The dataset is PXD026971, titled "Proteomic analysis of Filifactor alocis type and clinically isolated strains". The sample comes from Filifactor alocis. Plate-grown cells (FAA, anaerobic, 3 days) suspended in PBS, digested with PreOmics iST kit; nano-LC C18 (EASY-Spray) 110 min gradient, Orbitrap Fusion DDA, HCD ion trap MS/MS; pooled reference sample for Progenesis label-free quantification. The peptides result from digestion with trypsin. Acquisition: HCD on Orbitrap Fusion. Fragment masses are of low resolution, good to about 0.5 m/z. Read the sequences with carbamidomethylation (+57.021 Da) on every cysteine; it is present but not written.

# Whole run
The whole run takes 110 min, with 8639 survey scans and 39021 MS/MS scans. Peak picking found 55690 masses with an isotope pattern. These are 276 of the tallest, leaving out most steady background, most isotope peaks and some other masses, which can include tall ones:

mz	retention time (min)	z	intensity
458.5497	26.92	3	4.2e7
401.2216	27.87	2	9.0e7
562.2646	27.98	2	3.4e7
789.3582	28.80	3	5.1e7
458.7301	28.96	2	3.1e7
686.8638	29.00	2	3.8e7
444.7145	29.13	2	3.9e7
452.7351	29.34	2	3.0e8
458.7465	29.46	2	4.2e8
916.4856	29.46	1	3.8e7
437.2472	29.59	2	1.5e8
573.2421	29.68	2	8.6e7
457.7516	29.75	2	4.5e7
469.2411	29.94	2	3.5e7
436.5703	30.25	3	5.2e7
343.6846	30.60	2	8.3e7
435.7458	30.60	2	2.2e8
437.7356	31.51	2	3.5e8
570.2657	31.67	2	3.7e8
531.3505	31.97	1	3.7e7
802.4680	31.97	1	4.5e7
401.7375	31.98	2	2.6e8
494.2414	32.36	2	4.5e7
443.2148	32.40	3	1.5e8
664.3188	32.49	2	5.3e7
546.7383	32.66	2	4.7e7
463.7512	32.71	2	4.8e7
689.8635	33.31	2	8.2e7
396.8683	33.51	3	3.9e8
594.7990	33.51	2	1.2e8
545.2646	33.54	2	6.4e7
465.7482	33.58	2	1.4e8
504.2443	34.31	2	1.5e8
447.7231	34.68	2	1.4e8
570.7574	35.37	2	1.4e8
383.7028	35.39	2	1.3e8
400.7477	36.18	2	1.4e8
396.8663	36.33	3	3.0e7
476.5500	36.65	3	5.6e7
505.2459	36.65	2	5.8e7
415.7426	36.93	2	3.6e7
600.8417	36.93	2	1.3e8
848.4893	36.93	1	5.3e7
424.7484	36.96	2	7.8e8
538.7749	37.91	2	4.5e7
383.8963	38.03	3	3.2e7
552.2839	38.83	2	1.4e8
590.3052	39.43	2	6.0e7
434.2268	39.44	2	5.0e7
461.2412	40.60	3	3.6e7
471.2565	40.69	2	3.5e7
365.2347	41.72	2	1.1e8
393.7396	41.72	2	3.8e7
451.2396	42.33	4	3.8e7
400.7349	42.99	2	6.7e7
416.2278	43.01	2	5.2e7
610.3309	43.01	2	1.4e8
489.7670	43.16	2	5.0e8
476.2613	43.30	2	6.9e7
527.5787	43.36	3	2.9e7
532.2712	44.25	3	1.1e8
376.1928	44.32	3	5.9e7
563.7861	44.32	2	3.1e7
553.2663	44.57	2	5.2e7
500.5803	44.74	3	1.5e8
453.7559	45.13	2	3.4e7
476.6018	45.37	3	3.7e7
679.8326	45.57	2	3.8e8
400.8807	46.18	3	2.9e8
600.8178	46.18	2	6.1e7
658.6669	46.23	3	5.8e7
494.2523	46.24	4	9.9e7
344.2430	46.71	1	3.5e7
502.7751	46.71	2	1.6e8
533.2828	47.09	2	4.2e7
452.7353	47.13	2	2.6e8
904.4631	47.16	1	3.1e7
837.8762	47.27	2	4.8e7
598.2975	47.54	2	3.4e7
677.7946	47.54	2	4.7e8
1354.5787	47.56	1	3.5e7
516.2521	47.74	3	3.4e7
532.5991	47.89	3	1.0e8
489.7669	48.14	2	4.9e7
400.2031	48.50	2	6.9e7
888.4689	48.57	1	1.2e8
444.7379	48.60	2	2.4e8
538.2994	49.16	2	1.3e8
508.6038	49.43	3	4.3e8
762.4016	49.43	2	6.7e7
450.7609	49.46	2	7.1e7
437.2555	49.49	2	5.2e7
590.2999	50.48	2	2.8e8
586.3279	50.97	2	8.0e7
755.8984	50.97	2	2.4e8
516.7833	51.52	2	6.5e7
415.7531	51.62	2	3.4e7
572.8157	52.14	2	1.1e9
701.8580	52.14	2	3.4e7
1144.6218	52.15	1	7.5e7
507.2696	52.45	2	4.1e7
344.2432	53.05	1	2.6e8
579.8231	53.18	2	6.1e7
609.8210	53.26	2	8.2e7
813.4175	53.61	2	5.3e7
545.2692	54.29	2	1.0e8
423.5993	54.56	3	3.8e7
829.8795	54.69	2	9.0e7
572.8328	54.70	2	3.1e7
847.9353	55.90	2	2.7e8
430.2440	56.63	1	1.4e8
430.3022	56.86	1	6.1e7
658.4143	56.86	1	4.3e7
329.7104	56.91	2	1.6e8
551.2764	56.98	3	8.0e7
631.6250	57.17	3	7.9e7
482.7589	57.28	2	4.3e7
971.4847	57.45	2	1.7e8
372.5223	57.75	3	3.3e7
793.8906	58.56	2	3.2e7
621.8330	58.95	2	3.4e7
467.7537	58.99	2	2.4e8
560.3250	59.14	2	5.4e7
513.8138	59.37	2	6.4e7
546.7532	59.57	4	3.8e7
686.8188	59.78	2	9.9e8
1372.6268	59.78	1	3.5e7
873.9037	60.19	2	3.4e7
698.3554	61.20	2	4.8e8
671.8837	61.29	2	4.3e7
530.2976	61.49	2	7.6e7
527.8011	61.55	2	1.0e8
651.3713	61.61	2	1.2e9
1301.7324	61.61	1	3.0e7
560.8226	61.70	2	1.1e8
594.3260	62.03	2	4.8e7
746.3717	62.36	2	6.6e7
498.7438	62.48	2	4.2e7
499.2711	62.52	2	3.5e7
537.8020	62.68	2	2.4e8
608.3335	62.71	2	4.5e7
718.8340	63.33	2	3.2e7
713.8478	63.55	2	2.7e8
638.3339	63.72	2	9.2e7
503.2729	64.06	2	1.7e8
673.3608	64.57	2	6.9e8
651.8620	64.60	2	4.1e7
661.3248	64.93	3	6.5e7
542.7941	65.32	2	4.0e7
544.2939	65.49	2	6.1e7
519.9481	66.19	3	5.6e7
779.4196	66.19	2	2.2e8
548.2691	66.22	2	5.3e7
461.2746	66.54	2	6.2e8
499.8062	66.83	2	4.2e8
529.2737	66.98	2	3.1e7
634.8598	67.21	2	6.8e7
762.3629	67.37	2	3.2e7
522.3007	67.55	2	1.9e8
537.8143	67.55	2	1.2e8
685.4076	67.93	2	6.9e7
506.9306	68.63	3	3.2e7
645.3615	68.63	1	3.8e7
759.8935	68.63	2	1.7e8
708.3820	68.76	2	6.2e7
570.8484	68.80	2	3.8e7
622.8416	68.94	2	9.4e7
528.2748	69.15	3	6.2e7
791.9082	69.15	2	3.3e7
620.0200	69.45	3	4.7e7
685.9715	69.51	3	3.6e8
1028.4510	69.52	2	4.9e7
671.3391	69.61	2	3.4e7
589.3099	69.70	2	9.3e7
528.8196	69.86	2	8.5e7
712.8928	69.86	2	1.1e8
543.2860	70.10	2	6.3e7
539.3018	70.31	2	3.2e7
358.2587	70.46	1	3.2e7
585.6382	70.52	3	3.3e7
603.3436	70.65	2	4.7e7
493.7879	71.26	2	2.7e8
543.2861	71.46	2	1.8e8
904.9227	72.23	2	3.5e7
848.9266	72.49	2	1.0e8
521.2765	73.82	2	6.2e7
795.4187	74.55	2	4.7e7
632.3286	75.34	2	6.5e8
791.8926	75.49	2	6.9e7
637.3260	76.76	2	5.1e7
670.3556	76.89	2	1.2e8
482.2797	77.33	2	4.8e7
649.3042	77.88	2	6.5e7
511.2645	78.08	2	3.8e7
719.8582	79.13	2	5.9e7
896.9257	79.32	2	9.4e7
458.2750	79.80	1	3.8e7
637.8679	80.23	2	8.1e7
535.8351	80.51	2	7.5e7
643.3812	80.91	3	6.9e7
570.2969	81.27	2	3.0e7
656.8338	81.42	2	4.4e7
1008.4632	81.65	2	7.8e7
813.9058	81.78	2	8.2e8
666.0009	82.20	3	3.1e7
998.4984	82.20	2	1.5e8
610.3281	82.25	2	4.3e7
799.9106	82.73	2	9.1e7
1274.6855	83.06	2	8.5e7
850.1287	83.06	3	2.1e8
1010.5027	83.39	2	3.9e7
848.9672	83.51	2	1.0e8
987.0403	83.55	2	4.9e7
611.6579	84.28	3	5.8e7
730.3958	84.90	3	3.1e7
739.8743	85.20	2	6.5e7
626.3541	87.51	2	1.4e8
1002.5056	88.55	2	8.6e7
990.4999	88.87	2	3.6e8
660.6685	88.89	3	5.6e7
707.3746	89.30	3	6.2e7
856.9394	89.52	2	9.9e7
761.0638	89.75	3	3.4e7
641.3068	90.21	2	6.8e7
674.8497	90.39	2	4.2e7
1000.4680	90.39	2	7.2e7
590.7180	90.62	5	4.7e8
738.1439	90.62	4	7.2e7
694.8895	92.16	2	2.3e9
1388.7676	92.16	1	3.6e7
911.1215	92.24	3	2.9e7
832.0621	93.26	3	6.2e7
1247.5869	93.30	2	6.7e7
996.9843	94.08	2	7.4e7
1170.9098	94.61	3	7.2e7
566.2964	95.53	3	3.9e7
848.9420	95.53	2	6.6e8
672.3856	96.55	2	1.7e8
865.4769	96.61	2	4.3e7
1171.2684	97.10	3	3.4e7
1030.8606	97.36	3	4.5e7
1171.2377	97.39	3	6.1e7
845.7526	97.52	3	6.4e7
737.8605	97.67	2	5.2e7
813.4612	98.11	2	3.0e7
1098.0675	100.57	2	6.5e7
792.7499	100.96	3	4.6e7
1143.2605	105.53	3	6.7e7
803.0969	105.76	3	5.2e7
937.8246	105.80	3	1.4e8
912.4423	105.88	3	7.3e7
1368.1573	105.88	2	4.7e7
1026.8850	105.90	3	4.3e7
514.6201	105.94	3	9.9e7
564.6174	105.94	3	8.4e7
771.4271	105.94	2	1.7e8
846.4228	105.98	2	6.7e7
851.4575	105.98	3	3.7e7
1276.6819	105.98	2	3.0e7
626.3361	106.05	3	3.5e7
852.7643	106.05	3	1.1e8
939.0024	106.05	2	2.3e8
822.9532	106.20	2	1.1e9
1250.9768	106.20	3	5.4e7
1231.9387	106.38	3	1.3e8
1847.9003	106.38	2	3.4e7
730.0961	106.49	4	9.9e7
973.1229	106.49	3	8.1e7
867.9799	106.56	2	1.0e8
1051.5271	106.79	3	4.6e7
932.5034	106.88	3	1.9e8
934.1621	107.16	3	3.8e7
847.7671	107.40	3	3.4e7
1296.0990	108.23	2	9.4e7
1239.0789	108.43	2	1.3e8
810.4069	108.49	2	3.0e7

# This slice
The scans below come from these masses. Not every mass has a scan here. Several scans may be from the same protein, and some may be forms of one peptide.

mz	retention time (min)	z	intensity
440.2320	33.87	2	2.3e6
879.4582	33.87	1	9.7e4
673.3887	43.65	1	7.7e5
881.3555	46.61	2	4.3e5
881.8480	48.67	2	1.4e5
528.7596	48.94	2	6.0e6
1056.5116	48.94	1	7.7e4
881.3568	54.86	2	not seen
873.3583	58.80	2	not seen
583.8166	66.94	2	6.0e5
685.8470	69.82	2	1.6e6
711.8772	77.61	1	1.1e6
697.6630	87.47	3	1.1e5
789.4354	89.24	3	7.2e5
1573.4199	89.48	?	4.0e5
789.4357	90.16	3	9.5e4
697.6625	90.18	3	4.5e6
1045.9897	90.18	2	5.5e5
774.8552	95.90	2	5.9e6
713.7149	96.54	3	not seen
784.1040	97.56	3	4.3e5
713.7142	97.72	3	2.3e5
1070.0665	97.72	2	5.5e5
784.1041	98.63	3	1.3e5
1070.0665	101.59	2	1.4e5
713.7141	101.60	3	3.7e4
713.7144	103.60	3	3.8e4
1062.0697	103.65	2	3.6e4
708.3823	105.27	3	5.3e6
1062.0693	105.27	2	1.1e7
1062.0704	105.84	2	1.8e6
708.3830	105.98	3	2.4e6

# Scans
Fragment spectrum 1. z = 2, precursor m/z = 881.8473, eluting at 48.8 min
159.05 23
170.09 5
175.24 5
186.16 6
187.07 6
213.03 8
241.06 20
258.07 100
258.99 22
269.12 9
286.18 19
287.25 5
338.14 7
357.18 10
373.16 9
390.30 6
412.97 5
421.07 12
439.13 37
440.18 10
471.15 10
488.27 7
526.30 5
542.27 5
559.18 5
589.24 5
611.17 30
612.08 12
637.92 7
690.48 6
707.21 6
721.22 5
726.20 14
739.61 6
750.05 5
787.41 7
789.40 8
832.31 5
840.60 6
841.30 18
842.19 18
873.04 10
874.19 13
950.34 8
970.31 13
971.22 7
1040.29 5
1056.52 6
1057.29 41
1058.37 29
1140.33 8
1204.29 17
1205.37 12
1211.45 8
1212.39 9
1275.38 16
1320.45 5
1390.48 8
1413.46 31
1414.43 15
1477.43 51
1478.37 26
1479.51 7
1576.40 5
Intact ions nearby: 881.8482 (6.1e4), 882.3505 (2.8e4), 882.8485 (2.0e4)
Peak annotations: a2 (258.07); y13 (1477.43); y9 (1057.29); y3 (439.13); y5 (611.17); y9+i (1058.37); y13+i (1478.37); b2 (286.18); y7 (841.30); y10 (1204.29); y11 (1275.38); y6 (726.20); y8 (970.31); y10+i (1205.37); y7^2 or y3-H2O (421.07); y5+i (612.08); y3+i (440.18); parent-H2O^2 (873.04); b3 (373.16); y12 (1390.48); y8+i (971.22); y2 (338.14); b4 (488.27); b5 (559.18); y14 (1576.40); y9-NH3 (1040.29)
First choice: WVSDAM(ox)SEDDGN(deam)TYR
Match probability: 95%
Competing matches: nothing close
Protein: Copper amine oxidase-like N-terminal domain-containing protein (HMPREF0389_01643, D6GU53)

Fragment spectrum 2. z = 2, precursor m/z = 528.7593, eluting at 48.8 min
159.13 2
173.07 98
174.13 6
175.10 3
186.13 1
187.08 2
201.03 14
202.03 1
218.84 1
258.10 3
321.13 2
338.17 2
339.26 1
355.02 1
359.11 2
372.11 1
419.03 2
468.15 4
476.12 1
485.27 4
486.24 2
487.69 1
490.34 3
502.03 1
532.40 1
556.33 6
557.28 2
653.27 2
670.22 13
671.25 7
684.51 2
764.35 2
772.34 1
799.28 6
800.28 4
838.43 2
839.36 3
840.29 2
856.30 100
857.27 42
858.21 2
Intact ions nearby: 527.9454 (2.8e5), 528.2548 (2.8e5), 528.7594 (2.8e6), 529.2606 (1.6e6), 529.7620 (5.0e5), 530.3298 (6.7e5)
Peak annotations: y7 (856.30); a2 (173.07); y7+i (857.27); b2 (201.03); y5 (670.22); y6 (799.28); y4 (556.33); y3 (485.27); y6+i (800.28); y3-NH3 (468.15); b3 (258.10); y7-NH3 (839.36); a4 (359.11); y4+i (557.28); y3+i (486.24)
First choice: SIGENAFYR
Match probability: 99%
Competing matches: nothing close
Protein: Cell surface protein (HMPREF0389_01230, D6GSZ3)

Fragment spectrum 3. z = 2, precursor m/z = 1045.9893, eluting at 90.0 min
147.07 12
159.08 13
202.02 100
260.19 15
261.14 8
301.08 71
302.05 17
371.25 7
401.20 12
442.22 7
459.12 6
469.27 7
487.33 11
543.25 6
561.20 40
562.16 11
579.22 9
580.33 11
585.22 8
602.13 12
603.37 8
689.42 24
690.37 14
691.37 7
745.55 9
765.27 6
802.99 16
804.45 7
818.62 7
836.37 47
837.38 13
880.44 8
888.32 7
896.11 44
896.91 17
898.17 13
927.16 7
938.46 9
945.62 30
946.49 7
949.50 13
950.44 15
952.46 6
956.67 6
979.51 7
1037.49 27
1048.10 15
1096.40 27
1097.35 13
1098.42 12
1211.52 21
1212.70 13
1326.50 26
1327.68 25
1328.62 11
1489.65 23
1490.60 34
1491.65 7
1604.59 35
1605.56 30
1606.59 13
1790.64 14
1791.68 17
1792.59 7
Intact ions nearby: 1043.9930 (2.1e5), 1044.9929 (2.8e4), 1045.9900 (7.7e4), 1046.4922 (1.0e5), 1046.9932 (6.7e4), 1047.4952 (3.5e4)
Peak annotations: b2 (202.02); b3 (301.08); y7 (836.37); y14^2 (896.11); y5 (561.20); y13 (1604.59); y13+i (1605.56); y15^2 (945.62); y9 (1096.40); y11 (1326.50); y11+i (1327.68); y6 (689.42); y12 (1489.65); y10 (1211.52); y14+i (1791.68); y13^2 (802.99); y2 (260.19); y14 (1790.64); y6+i (690.37); y8 (949.50); y7+i (837.38); imm W (159.08); y10+i (1212.70); y9+i (1097.35); y1 (147.07); b5 (602.13); y5+i (562.16); b4 (487.33); y12^2 (745.55); b7 (880.44); b5-NH3 (585.22); y3-H2O (371.25); b4-H2O (469.27); y5-H2O (543.25); b6 (765.27); a4 (459.12)
First choice: SNVWDYDDFIFKGDELK
Match probability: 99%
Competing matches: nothing close
Protein: Cell surface protein (HMPREF0389_01230, D6GSZ3)

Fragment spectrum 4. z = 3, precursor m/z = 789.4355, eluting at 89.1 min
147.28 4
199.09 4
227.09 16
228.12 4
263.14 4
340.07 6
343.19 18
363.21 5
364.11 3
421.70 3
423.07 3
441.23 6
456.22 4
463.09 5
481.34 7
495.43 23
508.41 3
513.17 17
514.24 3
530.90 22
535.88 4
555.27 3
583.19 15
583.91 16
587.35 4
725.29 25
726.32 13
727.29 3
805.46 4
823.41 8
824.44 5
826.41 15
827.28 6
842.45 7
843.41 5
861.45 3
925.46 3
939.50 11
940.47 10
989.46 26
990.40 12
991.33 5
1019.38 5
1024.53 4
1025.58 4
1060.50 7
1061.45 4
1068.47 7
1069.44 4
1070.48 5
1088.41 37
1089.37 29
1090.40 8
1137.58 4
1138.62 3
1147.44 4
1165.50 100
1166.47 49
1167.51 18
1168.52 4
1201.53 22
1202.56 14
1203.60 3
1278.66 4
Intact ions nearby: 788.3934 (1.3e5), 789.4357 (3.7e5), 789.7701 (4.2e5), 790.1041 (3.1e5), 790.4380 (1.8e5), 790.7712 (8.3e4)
Peak annotations: y11 (1165.50); y11+i (1166.47); b10 (1088.41); b10+i (1089.37); b9 (989.46); y7 (725.29); b9^2 (495.43); b11 (1201.53); y3 (343.19); b5 or y5 (513.17); y8 (826.41); y11^2 (583.19); b11+i (1202.56); y7+i (726.32); b9+i (990.40); y9 (939.50); b8 (842.45); y10 (1068.47); a10 (1060.50); y8+i (827.28); y7^2 (363.21); b8+i (843.41); y10+i (1069.44); y12 (1278.66); b8^2 (421.70)
First choice: VKIDGLTDM(ox)VIPELTPDGLPVK
Match probability: 99%
Competing matches: nothing close
Protein: Cell surface protein (HMPREF0389_01230, D6GSZ3)

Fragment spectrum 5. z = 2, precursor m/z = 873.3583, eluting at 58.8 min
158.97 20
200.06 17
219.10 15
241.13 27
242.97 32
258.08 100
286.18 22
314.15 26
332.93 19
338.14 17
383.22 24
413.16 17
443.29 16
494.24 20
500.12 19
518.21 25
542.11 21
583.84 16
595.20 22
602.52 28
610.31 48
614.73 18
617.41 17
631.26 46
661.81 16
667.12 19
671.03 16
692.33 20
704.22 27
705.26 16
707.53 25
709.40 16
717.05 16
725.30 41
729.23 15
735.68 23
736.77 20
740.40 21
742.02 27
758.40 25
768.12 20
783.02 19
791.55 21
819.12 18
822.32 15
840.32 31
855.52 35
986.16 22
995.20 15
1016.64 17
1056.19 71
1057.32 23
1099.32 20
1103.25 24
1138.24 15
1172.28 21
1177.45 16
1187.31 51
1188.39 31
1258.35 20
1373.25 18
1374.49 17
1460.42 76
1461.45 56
Relative to scan 1, the neutral mass is about 16.98 Da lighter. Shared peaks include that scan's b2 and y2. Shifted by that mass: scan 1's y10 to 1187.31, y11 to 1258.35, y13 to 1460.42.
Peak annotations: a2 (258.08); y13 (1460.42); y9 (1056.19); y13+i (1461.45); y10 (1187.31); y5 (610.31); y6 (725.30); y7 (840.32); y10+i (1188.39); y9+i (1057.32); b2 (286.18); y11 (1258.35); y2 (338.14); y7-H2O (822.32)
First choice: WVSDAMSEDDGNTYR
Match probability: 99%
Competing matches: nothing close
Protein: Copper amine oxidase-like N-terminal domain-containing protein (HMPREF0389_01643, D6GU53)

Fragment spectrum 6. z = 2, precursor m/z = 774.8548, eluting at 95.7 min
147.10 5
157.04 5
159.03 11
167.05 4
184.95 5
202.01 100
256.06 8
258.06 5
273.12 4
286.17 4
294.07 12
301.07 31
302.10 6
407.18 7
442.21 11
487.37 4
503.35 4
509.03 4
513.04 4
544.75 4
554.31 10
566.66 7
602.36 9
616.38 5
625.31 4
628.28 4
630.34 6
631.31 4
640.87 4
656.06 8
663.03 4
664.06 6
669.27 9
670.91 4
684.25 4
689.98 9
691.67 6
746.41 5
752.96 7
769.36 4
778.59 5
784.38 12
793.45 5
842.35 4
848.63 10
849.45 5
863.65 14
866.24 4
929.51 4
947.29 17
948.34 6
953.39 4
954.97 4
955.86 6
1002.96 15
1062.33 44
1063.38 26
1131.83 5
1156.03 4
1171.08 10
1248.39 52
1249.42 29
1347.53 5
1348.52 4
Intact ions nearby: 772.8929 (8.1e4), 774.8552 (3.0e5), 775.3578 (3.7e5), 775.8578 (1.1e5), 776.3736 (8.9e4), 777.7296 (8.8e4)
Relative to scan 3, this peptide measures about 542.27 Da lighter. Recurring here: that scan's b2, b3, b5 and y1. Moved by the same mass: that scan's y7 to 294.07 (y2 here), y8 to 407.18 (y3 here), y9 to 554.31 (y4 here), y10 to 669.27 (y5 here), y11 to 784.38 (y6 here).
Peak annotations: b2 (202.01); y9 (1248.39); y8 (1062.33); b3 (301.07); y9+i (1249.42); y8+i (1063.38); y7 (947.29); y2 (294.07); y6 (784.38); imm W (159.03); y4 (554.31); y5 (669.27); b5 (602.36); y3 (407.18); y7+i (948.34); y10 (1347.53); y1 (147.10); b2-NH3 (184.95); a3 (273.12); y7-H2O (929.51); y10+i (1348.52)
First choice: SNVWDYDDFIFK
Match probability: 99%
Competing matches: nothing close
Protein: Cell surface protein (HMPREF0389_01230, D6GSZ3)

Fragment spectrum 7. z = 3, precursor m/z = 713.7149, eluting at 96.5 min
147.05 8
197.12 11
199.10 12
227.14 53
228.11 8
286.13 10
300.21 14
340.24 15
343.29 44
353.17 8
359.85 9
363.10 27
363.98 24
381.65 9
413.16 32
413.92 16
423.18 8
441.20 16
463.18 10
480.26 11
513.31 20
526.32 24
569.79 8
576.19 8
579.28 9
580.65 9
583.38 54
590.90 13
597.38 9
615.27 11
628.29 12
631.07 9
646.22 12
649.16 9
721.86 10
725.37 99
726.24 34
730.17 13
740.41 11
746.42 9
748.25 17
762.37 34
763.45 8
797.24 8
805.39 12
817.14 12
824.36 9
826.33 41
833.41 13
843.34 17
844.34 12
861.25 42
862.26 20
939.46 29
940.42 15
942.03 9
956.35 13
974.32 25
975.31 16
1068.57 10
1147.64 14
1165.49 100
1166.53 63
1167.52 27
Relative to scan 4, the neutral mass is about 227.16 Da lighter. Recurring here: scan 4's y3, y7, y7^2, y8, y9, y10, y11 and y11^2. Shifted by that mass: that scan's b8 to 615.27 (b6 here), b9 to 762.37 (b7 here), b10 to 861.25 (b8 here), b11 to 974.32 (b9 here).
Peak annotations: y11 (1165.49); y7 (725.37); y11+i (1166.53); y11^2 (583.38); y3 (343.29); b8 (861.25); y8 (826.33); b7 (762.37); y7+i (726.24); y9 (939.46); y7^2 (363.10); b9 (974.32); b8+i (862.26); y5 (513.31); b8-H2O (843.34); b9+i (975.31); y9+i (940.42); b9-H2O or y18^2 (956.35); b16-H2O^2 or a8 (833.41); y6 (628.29); b6 (615.27); y10 (1068.57); b3 (286.13); b7+i (763.45); y1 (147.05)
First choice: IDGLTDM(ox)VIPELTPDGLPVK
Match probability: 99%
Competing matches: nothing close
Protein: Cell surface protein (HMPREF0389_01230, D6GSZ3)

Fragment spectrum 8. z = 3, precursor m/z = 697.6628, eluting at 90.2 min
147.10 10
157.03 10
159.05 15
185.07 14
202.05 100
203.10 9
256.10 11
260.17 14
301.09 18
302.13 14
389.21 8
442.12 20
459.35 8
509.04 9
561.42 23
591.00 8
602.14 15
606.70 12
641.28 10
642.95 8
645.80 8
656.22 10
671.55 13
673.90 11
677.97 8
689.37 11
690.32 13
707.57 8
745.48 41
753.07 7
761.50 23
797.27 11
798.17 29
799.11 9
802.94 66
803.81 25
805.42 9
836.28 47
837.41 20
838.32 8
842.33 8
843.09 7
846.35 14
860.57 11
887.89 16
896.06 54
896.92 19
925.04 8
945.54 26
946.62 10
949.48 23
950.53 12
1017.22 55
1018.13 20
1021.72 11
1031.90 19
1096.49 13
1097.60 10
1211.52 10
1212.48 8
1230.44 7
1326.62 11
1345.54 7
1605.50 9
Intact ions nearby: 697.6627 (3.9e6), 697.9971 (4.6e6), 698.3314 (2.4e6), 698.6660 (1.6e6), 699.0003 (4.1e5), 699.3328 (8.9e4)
The same neutral mass as scan 3, in a different charge state and at about the same time. The peaks in common include that scan's y8, y9, y10, y11, y12^2, y13^2, y14^2 and y15^2.
Peak annotations: b2 (202.05); y13^2 (802.94); y14^2 (896.06); y7 (836.28); y12^2 (745.48); y15^2 (945.54); y8 (949.48); y7+i (837.41); b3 (301.09); b5 (602.14); imm W (159.05); y2 (260.17); b2-NH3 (185.07); y9 (1096.49); y8+i (950.53); y10^2 (606.70); y6 (689.37); y11 (1326.62); y9+i (1097.60); y1 (147.10); y10 (1211.52); y3 (389.21); y10+i (1212.48)
First choice: SNVWDYDDFIFKGDELK
Match probability: 99%
Competing matches: nothing close
Protein: Cell surface protein (HMPREF0389_01230, D6GSZ3)

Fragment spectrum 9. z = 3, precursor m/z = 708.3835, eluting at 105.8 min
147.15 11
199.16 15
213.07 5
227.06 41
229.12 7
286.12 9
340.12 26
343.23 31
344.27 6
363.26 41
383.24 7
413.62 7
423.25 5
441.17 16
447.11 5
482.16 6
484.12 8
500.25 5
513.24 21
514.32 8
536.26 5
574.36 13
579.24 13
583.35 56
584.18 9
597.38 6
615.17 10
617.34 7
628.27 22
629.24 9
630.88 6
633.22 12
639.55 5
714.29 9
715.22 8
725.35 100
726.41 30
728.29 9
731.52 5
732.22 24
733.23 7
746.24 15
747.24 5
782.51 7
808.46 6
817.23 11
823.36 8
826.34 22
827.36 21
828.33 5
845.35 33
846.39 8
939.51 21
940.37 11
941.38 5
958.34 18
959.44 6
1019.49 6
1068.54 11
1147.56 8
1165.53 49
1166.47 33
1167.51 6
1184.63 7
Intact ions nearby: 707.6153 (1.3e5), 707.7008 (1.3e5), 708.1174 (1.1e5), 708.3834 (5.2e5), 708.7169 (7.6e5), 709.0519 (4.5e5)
Against scan 7, this peptide measures about 15.99 Da lighter. The peaks in common include scan 7's y6, y7, y7^2, y8, y9, y10, y11 and y11^2. Moved by the same mass: that scan's b7 to 746.24, b8 to 845.35, b9 to 958.34.
Peak annotations: y7 (725.35); y11^2 (583.35); y11 (1165.53); y7^2 (363.26); y11+i (1166.47); b8 (845.35); y3 (343.23); y7+i (726.41); y6 (628.27); y8 (826.34); y5 (513.24); y9 (939.51); b9 (958.34); b7 (746.24); y11-H2O^2 (574.36); y1 (147.15); y10 (1068.54); b6 (615.17); b3 (286.12); b7-H2O (728.29); y6+i (629.24); b8+i (846.39); y11-H2O (1147.56); y5+i (514.32); y8^2 (413.62); b11 (1184.63); y12-H2O^2 (630.88); b5-H2O (482.16); b9+i (959.44); y8-H2O (808.46); b5 (500.25); b7+i (747.24)
First choice: IDGLTDMVIPELTPDGLPVK
Match probability: 99%
Competing matches: nothing close
Protein: Cell surface protein (HMPREF0389_01230, D6GSZ3)

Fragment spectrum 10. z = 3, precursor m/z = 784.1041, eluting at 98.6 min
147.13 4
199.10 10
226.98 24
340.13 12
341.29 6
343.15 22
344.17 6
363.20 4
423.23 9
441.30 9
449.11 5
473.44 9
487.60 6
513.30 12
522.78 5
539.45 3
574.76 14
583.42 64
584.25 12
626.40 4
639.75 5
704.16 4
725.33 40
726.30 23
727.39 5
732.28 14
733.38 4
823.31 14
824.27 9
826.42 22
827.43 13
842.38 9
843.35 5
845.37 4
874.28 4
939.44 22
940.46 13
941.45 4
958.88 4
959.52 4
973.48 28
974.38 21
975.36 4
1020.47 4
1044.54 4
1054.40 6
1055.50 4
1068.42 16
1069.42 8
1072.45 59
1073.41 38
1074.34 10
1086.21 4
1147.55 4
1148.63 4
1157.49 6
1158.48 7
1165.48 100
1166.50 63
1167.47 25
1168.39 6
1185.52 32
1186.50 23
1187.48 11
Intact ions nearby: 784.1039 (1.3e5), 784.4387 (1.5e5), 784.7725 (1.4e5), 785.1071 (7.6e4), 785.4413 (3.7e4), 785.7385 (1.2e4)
Relative to scan 4, this peptide measures about 15.99 Da lighter. The peaks in common include that scan's y3, y7, y7^2, y8, y9, y10, y11 and y11^2. Moved by the same mass: that scan's b9 to 973.48, b10 to 1072.45, b11 to 1185.52.
Peak annotations: y11 (1165.48); y11^2 (583.42); y11+i (1166.50); b10 (1072.45); y7 (725.33); b10+i (1073.41); b11 (1185.52); b9 (973.48); y7+i (726.30); b11+i (1186.50); y9 (939.44); y3 (343.15); y8 (826.42); b9+i (974.38); y10 (1068.42); y11-NH3^2 or y11-H2O^2 (574.76); y9+i (940.46); y8+i (827.43); y5 (513.30); b8 (842.38); y10+i (1069.42); b10-H2O (1054.40); y12^2 (639.75); b7 (727.39); b8+i (843.35); y7^2 (363.20); y11-H2O (1147.55); y1 (147.13); b6 (626.40)
First choice: VKIDGLTDMVIPELTPDGLPVK
Match probability: 99%
Competing matches: nothing close
Protein: Cell surface protein (HMPREF0389_01230, D6GSZ3)

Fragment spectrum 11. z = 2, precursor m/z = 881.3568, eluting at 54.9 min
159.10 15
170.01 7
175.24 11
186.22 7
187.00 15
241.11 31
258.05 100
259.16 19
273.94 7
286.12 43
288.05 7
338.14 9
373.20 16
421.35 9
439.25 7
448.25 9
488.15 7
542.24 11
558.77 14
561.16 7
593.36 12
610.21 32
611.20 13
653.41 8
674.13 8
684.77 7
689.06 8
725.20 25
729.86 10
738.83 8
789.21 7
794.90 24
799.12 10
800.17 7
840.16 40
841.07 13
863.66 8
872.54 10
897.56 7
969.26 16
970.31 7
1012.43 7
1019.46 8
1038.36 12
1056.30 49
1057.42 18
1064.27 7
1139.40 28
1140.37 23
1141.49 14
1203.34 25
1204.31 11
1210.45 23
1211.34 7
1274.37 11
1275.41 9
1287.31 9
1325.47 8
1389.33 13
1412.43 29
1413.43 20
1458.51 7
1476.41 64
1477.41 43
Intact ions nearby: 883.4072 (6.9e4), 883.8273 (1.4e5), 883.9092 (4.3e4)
Relative to scan 1, this peptide measures about 0.98 Da lighter. Recurring here: scan 1's b2, b3, b4, y2 and y3.
Peak annotations: a2 (258.05); y13 (1476.41); y9 (1056.30); b2 (286.12); y13+i (1477.41); y7 (840.16); y5 (610.21); y6 (725.20); y10 (1203.34); y9+i (1057.42); y8 (969.26); b3 (373.20); y7+i (841.07); y5+i (611.20); y12 (1389.33); y9-H2O (1038.36); y11 (1274.37); y10+i (1204.31); parent-H2O^2 (872.54); y13-H2O^2 (729.86); y11+i (1275.41); y2 (338.14); y13^2 (738.83); y8+i (970.31); b4 (488.15); y13-H2O (1458.51); y3 (439.25)
First choice: WVSDAM(ox)SEDDGNTYR
Match probability: 99%
Competing matches: nothing close
Protein: Copper amine oxidase-like N-terminal domain-containing protein (HMPREF0389_01643, D6GU53)

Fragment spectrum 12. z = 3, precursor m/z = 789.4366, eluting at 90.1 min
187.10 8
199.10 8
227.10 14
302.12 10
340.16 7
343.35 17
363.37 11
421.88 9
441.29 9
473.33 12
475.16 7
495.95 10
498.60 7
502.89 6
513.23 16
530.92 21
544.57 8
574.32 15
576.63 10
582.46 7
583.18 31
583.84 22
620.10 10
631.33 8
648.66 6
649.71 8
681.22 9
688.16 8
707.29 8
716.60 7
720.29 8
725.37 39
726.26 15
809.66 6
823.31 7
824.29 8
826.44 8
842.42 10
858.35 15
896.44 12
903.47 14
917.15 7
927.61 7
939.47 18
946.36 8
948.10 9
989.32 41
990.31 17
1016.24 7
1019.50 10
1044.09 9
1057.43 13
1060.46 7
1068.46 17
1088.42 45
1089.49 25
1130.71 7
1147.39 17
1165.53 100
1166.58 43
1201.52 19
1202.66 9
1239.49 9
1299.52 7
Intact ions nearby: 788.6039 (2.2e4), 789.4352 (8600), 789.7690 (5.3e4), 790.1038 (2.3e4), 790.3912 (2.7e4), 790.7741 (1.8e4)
Same precursor as scan 4. Recurring here: that scan's b10, b11, y7, y8, y9, y10, y11 and y11^2.
Peak annotations: y11 (1165.53); b10 (1088.42); y11+i (1166.58); b9 (989.32); y7 (725.37); y11^2 (583.18); b10+i (1089.49); b11 (1201.52); y9 (939.47); y10 (1068.46); b9+i (990.31); y5 or b5 (513.23); y7+i (726.26); y11-H2O^2 (574.32); b8 (842.42); b11+i (1202.66); b8^2 (421.88); b12^2 (649.71); y7-H2O (707.29); b8-H2O (824.29); b10^2 (544.57); y8 (826.44); a10 (1060.46)
First choice: VKIDGLTDM(ox)VIPELTPDGLPVK
Match probability: 99%
Competing matches: nothing close
Protein: Cell surface protein (HMPREF0389_01230, D6GSZ3)

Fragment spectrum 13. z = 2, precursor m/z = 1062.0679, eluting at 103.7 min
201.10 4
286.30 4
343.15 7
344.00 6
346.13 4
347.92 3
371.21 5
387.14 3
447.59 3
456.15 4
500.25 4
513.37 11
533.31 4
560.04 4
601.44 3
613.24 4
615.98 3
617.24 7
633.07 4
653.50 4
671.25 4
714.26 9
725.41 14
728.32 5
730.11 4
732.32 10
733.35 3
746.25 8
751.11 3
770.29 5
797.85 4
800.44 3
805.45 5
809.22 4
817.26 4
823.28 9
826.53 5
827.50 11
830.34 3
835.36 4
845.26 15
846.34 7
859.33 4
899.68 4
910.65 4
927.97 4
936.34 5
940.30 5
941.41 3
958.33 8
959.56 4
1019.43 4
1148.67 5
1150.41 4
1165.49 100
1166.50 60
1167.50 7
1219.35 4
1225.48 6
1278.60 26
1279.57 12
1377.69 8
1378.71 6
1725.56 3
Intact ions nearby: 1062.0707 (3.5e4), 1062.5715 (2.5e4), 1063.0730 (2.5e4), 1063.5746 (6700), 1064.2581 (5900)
Same neutral mass as scan 9, in a different charge state, but 2 min earlier. The peaks in common include scan 9's b7, b8, b9, y3, y5, y7, y8 and y11.
Peak annotations: y11 (1165.49); y11+i (1166.50); y12 (1278.60); b8 (845.26); y7 (725.41); b8-H2O (827.50); y5 (513.37); b9 (958.33); b7 (746.25); y13 (1377.69); y3 (343.15); b8+i (846.34); y13+i (1378.71); y8 (826.53); b7-H2O (728.32); b9-H2O (940.30); y11-NH3 (1148.67); a4 (371.21); a2 (201.10); a8 (817.26); b5 (500.25); y4 (456.15); b9-H2O+i (941.41)
First choice: IDGLTDMVIPELTPDGLPVK
Match probability: 99%
Competing matches: nothing close
Protein: Cell surface protein (HMPREF0389_01230, D6GSZ3)

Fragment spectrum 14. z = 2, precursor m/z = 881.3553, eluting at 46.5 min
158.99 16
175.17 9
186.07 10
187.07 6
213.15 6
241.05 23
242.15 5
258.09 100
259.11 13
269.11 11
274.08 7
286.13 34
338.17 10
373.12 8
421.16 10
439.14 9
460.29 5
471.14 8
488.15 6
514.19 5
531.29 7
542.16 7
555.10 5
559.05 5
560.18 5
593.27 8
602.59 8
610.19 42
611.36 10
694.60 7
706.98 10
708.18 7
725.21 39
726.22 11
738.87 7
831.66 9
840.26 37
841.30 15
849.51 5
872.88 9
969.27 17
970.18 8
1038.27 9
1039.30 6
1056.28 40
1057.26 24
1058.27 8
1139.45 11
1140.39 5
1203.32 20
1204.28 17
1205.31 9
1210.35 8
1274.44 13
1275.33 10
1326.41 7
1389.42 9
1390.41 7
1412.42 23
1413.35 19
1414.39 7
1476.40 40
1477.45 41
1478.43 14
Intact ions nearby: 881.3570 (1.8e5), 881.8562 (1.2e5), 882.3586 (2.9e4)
The same precursor as scan 11, but 8 min earlier. The peaks in common include that scan's y7, y8, y9, y10, y11, y12, y13 and y13^2.
Peak annotations: a2 (258.09); y5 (610.19); y13+i (1477.45); y13 (1476.40); y9 (1056.28); y6 (725.21); y7 (840.26); b2 (286.13); y9+i (1057.26); y10 (1203.32); y10+i (1204.28); y8 (969.27); y7+i (841.30); y11 (1274.44); y6+i (726.22); y5+i (611.36); y11+i (1275.33); y3-H2O (421.16); y2 (338.17); y9-H2O (1038.27); y12 (1389.42); y1 (175.17); y3 (439.14); y10-H2O^2 or y5-NH3 (593.27); b3 (373.12); b4-NH3 (471.14); y8+i (970.18); y10^2 (602.59); a5 (531.29); b5-NH3 (542.16); y13^2 (738.87); y12+i (1390.41); b4 (488.15); b5 (559.05)
First choice: WVSDAM(ox)SEDDGNTYR
Match probability: 99%
Competing matches: nothing close
Protein: Copper amine oxidase-like N-terminal domain-containing protein (HMPREF0389_01643, D6GU53)

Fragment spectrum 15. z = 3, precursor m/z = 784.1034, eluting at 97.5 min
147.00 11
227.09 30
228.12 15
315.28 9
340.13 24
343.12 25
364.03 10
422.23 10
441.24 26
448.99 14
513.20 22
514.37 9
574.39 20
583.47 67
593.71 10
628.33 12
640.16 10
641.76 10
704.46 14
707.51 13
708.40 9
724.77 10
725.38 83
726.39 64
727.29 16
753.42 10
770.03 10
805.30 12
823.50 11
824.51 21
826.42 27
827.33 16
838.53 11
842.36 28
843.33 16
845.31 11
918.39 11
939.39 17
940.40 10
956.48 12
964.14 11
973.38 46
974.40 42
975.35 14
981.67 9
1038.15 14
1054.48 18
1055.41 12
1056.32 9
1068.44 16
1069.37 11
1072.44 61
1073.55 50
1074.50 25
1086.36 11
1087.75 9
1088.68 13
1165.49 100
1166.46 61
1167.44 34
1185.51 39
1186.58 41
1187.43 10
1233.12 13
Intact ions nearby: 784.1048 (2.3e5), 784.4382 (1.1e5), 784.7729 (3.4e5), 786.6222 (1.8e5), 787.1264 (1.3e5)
The same precursor as scan 10. Shared peaks include scan 10's y1, y3, y7, y8, y9, y10, y11 and y11^2.
Peak annotations: y11 (1165.49); y7 (725.38); y11^2 (583.47); b10 (1072.44); y11+i (1166.46); b10+i (1073.55); b9 (973.38); b11 (1185.51); b8 (842.36); y8 (826.42); y3 (343.12); y5 or b5 (513.20); y11-H2O^2 (574.39); b10-H2O (1054.48); y9 (939.39); y8+i (827.33); y10 (1068.44); b8+i (843.33); y6 (628.33); y10+i (1069.37); y1 (147.00); b11^2 (593.71); b7^2 (364.03); b12^2 (641.76); y9+i (940.40)
First choice: VKIDGLTDMVIPELTPDGLPVK
Match probability: 99%
Competing matches: nothing close
Protein: Cell surface protein (HMPREF0389_01230, D6GSZ3)

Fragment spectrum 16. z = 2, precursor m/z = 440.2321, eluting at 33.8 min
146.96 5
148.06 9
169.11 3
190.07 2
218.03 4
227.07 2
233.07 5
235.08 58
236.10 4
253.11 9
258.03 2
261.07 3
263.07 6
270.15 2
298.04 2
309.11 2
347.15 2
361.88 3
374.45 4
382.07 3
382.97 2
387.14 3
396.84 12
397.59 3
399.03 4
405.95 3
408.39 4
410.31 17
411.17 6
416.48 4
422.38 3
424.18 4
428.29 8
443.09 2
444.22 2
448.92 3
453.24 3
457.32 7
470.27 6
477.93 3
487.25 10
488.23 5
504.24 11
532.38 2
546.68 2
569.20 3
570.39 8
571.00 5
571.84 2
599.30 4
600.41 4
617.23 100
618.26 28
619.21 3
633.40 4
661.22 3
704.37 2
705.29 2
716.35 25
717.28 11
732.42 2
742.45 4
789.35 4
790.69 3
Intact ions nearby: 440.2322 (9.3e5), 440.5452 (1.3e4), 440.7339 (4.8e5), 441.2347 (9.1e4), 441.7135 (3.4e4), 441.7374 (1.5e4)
Peak annotations: y5 (617.23); a2 (235.08); y5+i (618.26); y6 (716.35); y6+i (717.28); y4 (504.24); y4-NH3 (487.25); y4^2 (253.11); y1 (148.06); b2 (263.07); y5-H2O (599.30); a6 (704.37); b6 (732.42); b4 (532.38)
First choice: YVIREAE
Match probability: 95%
Competing matches: nothing close
Protein: Copper amine oxidase-like N-terminal domain-containing protein (HMPREF0389_01643, D6GU53)

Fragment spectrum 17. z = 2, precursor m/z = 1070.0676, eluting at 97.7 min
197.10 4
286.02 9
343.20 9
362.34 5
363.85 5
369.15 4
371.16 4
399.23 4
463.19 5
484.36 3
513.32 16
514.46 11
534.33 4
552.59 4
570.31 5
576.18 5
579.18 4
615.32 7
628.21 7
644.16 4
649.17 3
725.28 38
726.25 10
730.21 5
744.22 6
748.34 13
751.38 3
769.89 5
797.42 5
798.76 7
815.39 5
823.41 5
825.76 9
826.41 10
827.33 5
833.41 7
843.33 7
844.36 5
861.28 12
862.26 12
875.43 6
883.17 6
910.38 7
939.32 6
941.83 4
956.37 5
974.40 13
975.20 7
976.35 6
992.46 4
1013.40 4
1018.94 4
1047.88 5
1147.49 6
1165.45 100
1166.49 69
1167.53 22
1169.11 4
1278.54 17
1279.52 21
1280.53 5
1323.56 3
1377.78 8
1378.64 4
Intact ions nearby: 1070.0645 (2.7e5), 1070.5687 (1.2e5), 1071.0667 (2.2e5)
The same neutral mass as scan 7, in a different charge state. Recurring here: scan 7's b9, y3, y5, y6, y7, y8, y9 and y11.
Peak annotations: y11 (1165.45); y11+i (1166.49); y7 (725.28); y12 (1278.54); y5 (513.32); b9 (974.40); b8 (861.28); y8 (826.41); y7+i (726.25); b3 (286.02); y3 (343.20); y13 (1377.78); a8 (833.41); b8-H2O (843.33); y6 (628.21); b6 (615.32); y9 (939.32); b7-H2O (744.22); y11-H2O (1147.49); b9-H2O (956.37); b8-H2O+i (844.36); y8+i (827.33); y13+i (1378.64); y19^2 (1013.40); b4 (399.23); a4 (371.16)
First choice: IDGLTDM(ox)VIPELTPDGLPVK
Match probability: 99%
Competing matches: nothing close
Protein: Cell surface protein (HMPREF0389_01230, D6GSZ3)

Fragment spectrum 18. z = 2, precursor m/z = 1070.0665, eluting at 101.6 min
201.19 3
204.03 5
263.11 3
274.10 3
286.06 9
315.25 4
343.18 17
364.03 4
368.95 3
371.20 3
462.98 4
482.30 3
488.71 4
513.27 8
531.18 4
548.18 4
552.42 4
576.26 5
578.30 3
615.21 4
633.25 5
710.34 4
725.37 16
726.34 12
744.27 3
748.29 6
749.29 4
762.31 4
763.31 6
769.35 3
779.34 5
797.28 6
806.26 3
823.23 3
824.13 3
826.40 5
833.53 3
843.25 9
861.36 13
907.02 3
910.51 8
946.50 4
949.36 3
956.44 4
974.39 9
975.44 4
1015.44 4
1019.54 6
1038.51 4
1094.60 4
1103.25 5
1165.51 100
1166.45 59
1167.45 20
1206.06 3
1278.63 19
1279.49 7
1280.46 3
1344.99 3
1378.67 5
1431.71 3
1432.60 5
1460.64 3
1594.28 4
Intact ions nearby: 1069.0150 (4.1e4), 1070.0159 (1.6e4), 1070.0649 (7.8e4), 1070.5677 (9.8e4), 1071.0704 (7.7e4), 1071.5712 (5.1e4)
The same precursor as scan 17, but 4 min later. Shared peaks include scan 17's b8, b9, y3, y5, y7, y8, y11 and y12.
Peak annotations: y11 (1165.51); y11+i (1166.45); y12 (1278.63); y3 (343.18); y7 (725.37); b8 (861.36); b9 (974.39); b3 (286.06); b8-H2O (843.25); y5 (513.27); y12+i (1279.49); y8 (826.40); b9-H2O (956.44); b6 (615.21); b9+i (975.44); a9 (946.50); b7 (762.31); b7-H2O (744.27); a2 (201.19); b5-H2O (482.30); a4 (371.20)
First choice: IDGLTDM(ox)VIPELTPDGLPVK
Match probability: 99%
Competing matches: nothing close
Protein: Cell surface protein (HMPREF0389_01230, D6GSZ3)

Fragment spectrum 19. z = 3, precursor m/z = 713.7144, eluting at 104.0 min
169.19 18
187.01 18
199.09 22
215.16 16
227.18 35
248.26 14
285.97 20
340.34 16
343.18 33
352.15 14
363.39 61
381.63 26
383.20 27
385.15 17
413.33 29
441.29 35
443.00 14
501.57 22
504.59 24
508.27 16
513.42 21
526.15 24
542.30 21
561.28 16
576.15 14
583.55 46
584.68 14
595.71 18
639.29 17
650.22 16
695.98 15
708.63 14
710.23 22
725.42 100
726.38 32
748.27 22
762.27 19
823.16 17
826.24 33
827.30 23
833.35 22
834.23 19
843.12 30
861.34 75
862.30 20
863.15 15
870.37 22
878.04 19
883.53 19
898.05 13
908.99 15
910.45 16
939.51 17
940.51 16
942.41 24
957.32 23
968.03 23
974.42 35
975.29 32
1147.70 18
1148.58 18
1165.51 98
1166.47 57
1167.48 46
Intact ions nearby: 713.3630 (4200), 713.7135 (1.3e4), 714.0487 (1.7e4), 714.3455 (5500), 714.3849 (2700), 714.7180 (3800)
Same neutral mass as scan 17, in a different charge state, but 6 min later. Recurring here: that scan's b8, b9, y3, y5, y7, y8, y9 and y11.
Peak annotations: y7 (725.42); y11 (1165.51); b8 (861.34); y7^2 (363.39); y11+i (1166.47); y11^2 (583.55); b9 (974.42); y3 (343.18); y8 (826.24); y7+i (726.38); a8 or b16-H2O^2 (833.35); y5 (513.42); b8+i (862.30); b3 (285.97); b7 (762.27); y11-NH3 (1148.58); y9 (939.51)
First choice: IDGLTDM(ox)VIPELTPDGLPVK
Match probability: 90%
Competing matches: nothing close
Protein: Cell surface protein (HMPREF0389_01230, D6GSZ3)

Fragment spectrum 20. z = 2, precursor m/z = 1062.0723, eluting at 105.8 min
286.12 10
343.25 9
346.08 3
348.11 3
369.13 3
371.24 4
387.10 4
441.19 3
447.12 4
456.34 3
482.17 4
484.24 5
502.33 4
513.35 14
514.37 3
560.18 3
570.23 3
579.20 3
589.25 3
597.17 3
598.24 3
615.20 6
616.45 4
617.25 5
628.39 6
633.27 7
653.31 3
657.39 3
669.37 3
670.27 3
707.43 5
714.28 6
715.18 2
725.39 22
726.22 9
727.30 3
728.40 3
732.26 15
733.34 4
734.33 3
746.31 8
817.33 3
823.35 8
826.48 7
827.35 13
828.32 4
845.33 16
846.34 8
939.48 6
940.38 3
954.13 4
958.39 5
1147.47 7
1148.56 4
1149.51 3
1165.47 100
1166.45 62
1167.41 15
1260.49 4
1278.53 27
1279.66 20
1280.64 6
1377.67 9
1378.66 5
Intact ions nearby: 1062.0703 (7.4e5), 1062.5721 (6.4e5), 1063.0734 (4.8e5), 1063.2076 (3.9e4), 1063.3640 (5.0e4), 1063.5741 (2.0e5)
Same neutral mass as scan 9, in a different charge state and at about the same time. Shared peaks include scan 9's b9, y3, y5, y6, y7, y8, y9 and y11.
Peak annotations: y11 (1165.47); y11+i (1166.45); y12 (1278.53); y7 (725.39); b8 (845.33); y5 (513.35); b8-H2O (827.35); b3 (286.12); y13 (1377.67); y3 (343.25); y7+i (726.22); b7 (746.31); b8+i (846.34); y8 (826.48); b6 (615.20); y9 (939.48); y6 (628.39); y13+i (1378.66); b9 (958.39); y7-H2O (707.43); b5-H2O (482.17); a4 (371.24); b6-H2O (597.17); a8 (817.33); y5+i (514.37); y4 (456.34)
First choice: IDGLTDMVIPELTPDGLPVK
Match probability: 98%
Competing matches: nothing close
Protein: Cell surface protein (HMPREF0389_01230, D6GSZ3)

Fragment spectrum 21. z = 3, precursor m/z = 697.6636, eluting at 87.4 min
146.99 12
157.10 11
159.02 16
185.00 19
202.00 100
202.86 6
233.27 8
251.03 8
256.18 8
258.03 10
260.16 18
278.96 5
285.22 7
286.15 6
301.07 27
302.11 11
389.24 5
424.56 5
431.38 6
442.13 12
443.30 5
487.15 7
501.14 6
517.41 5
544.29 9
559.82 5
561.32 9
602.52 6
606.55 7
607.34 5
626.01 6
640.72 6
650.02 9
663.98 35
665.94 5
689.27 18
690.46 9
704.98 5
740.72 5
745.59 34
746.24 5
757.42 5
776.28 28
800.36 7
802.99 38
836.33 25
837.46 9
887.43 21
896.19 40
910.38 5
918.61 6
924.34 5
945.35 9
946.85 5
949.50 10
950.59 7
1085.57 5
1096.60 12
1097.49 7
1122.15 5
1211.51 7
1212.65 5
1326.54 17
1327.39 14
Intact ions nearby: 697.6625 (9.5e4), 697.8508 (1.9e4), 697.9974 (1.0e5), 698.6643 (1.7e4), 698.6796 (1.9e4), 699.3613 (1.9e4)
The same precursor as scan 8, but 3 min earlier. Shared peaks include that scan's y8, y9, y10, y11, y12^2, y13^2, y14^2 and y15^2.
Peak annotations: b2 (202.00); y14^2 (896.19); y13^2 (802.99); y11^2 (663.98); y12^2 (745.59); b3 (301.07); y7 (836.33); b2-NH3 (185.00); y2 (260.16); y6 (689.27); y11 (1326.54); imm W (159.02); y11+i (1327.39); y9 (1096.60); y1 (146.99); y8 (949.50); y6+i (690.46); y15^2 (945.35); y7+i (837.46); y5 (561.32); y9+i (1097.49); y10 (1211.51); y8+i (950.59); y10+i (1212.65); y3 (389.24)
First choice: SNVWDYDDFIFKGDELK
Match probability: 99%
Competing matches: nothing close
Protein: Cell surface protein (HMPREF0389_01230, D6GSZ3)

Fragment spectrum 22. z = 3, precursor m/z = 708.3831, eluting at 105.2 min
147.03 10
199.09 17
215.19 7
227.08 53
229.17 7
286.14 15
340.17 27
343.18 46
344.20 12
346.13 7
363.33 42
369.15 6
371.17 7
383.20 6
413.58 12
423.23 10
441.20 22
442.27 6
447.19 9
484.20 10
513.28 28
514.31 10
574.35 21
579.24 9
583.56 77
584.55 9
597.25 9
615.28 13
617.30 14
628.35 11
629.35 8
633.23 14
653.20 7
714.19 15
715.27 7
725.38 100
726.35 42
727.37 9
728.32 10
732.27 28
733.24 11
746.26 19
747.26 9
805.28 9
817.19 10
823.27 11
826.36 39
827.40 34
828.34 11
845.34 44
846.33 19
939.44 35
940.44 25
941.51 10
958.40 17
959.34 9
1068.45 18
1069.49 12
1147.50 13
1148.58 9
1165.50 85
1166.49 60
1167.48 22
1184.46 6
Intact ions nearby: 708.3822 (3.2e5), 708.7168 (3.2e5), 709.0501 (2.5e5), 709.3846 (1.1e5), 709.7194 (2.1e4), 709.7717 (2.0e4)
Same precursor as scan 9. Shared peaks include that scan's y6, y7, y7^2, y8, y9, y10, y11 and y11^2.
Peak annotations: y7 (725.38); y11 (1165.50); y11^2 (583.56); y11+i (1166.49); y3 (343.18); b8 (845.34); y7^2 (363.33); y7+i (726.35); y8 (826.36); y9 (939.44); y5 (513.28); y11-H2O^2 (574.35); b7 (746.26); b8+i (846.33); y10 (1068.45); b9 (958.40); b3 (286.14); b6 (615.28); y10+i (1069.49); y6 (628.35); y1 (147.03); b7-H2O (728.32); y5+i (514.31); b7+i (747.26); b6-H2O (597.25); b9+i (959.34); a4 (371.17); b11 (1184.46)
First choice: IDGLTDMVIPELTPDGLPVK
Match probability: 99%
Competing matches: nothing close
Protein: Cell surface protein (HMPREF0389_01230, D6GSZ3)

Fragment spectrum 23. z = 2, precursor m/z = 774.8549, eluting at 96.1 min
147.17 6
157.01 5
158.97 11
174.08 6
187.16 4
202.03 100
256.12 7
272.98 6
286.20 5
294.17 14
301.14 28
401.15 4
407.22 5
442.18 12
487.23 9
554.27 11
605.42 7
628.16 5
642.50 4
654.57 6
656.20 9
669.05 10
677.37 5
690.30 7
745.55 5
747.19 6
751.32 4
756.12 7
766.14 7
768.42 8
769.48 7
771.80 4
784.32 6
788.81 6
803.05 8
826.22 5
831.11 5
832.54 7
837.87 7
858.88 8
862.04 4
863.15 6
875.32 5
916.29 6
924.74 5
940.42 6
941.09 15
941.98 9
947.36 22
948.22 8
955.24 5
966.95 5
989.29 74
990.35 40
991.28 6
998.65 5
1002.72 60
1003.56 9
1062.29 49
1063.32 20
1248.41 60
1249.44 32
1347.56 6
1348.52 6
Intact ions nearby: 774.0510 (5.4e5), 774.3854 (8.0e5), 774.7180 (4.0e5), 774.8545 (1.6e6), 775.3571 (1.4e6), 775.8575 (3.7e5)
Same precursor as scan 6 and at about the same time. The peaks in common include scan 6's y2, y3, y4, y6, y7, y8, y9 and y10.
Peak annotations: b2 (202.03); y9 (1248.41); y8 (1062.29); y9+i (1249.44); b3 (301.14); y7 (947.36); y8+i (1063.32); y2 (294.17); imm W (158.97); y4 (554.27); b4 (487.23); y7+i (948.22); y6 (784.32); b6-H2O (747.19); y10 (1347.56); y1 (147.17); a2 (174.08); y10+i (1348.52); y3 (407.22)
First choice: SNVWDYDDFIFK
Match probability: 99%
Competing matches: nothing close
Protein: Cell surface protein (HMPREF0389_01230, D6GSZ3)

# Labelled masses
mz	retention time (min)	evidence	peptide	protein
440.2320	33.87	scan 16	YVIREAE	Copper amine oxidase-like N-terminal domain-containing protein (D6GU53)
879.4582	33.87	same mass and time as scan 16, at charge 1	YVIREAE	Copper amine oxidase-like N-terminal domain-containing protein (D6GU53)
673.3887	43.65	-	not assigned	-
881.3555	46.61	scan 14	WVSDAM(ox)SEDDGNTYR	Copper amine oxidase-like N-terminal domain-containing protein (D6GU53)
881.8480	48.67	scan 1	WVSDAM(ox)SEDDGN(deam)TYR	Copper amine oxidase-like N-terminal domain-containing protein (D6GU53)
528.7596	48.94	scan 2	SIGENAFYR	Cell surface protein (D6GSZ3)
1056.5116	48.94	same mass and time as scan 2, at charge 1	SIGENAFYR	Cell surface protein (D6GSZ3)
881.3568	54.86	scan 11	WVSDAM(ox)SEDDGNTYR	Copper amine oxidase-like N-terminal domain-containing protein (D6GU53)
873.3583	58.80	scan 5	WVSDAMSEDDGNTYR	Copper amine oxidase-like N-terminal domain-containing protein (D6GU53)
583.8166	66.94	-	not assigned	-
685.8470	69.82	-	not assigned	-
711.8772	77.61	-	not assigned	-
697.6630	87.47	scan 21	SNVWDYDDFIFKGDELK	Cell surface protein (D6GSZ3)
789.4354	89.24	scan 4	VKIDGLTDM(ox)VIPELTPDGLPVK	Cell surface protein (D6GSZ3)
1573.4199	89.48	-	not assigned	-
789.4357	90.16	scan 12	VKIDGLTDM(ox)VIPELTPDGLPVK	Cell surface protein (D6GSZ3)
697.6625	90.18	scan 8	SNVWDYDDFIFKGDELK	Cell surface protein (D6GSZ3)
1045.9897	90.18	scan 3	SNVWDYDDFIFKGDELK	Cell surface protein (D6GSZ3)
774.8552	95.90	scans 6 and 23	SNVWDYDDFIFK	Cell surface protein (D6GSZ3)
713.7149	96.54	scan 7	IDGLTDM(ox)VIPELTPDGLPVK	Cell surface protein (D6GSZ3)
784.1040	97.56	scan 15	VKIDGLTDMVIPELTPDGLPVK	Cell surface protein (D6GSZ3)
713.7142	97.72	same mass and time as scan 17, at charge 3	IDGLTDM(ox)VIPELTPDGLPVK	Cell surface protein (D6GSZ3)
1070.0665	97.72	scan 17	IDGLTDM(ox)VIPELTPDGLPVK	Cell surface protein (D6GSZ3)
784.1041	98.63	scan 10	VKIDGLTDMVIPELTPDGLPVK	Cell surface protein (D6GSZ3)
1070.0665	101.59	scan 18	IDGLTDM(ox)VIPELTPDGLPVK	Cell surface protein (D6GSZ3)
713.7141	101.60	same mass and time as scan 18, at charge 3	IDGLTDM(ox)VIPELTPDGLPVK	Cell surface protein (D6GSZ3)
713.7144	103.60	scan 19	IDGLTDM(ox)VIPELTPDGLPVK	Cell surface protein (D6GSZ3)
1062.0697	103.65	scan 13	IDGLTDMVIPELTPDGLPVK	Cell surface protein (D6GSZ3)
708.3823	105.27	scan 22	IDGLTDMVIPELTPDGLPVK	Cell surface protein (D6GSZ3)
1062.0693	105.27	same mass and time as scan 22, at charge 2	IDGLTDMVIPELTPDGLPVK	Cell surface protein (D6GSZ3)
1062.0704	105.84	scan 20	IDGLTDMVIPELTPDGLPVK	Cell surface protein (D6GSZ3)
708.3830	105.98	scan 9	IDGLTDMVIPELTPDGLPVK	Cell surface protein (D6GSZ3)

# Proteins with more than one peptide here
- Scans 1, 5, 11, 14 and 16: 2 peptides of Copper amine oxidase-like N-terminal domain-containing protein (HMPREF0389_01643, D6GU53). These scans cover residues 446-467 of its 467 residues.
- Scans 2, 3, 4, 6, 7, 8, 9, 10, 12, 13, 15, 17, 18, 19, 20, 21, 22 and 23: 5 peptides of Cell surface protein (HMPREF0389_01230, D6GSZ3). These scans cover residues 2-18 and 28-58 of its 197 residues.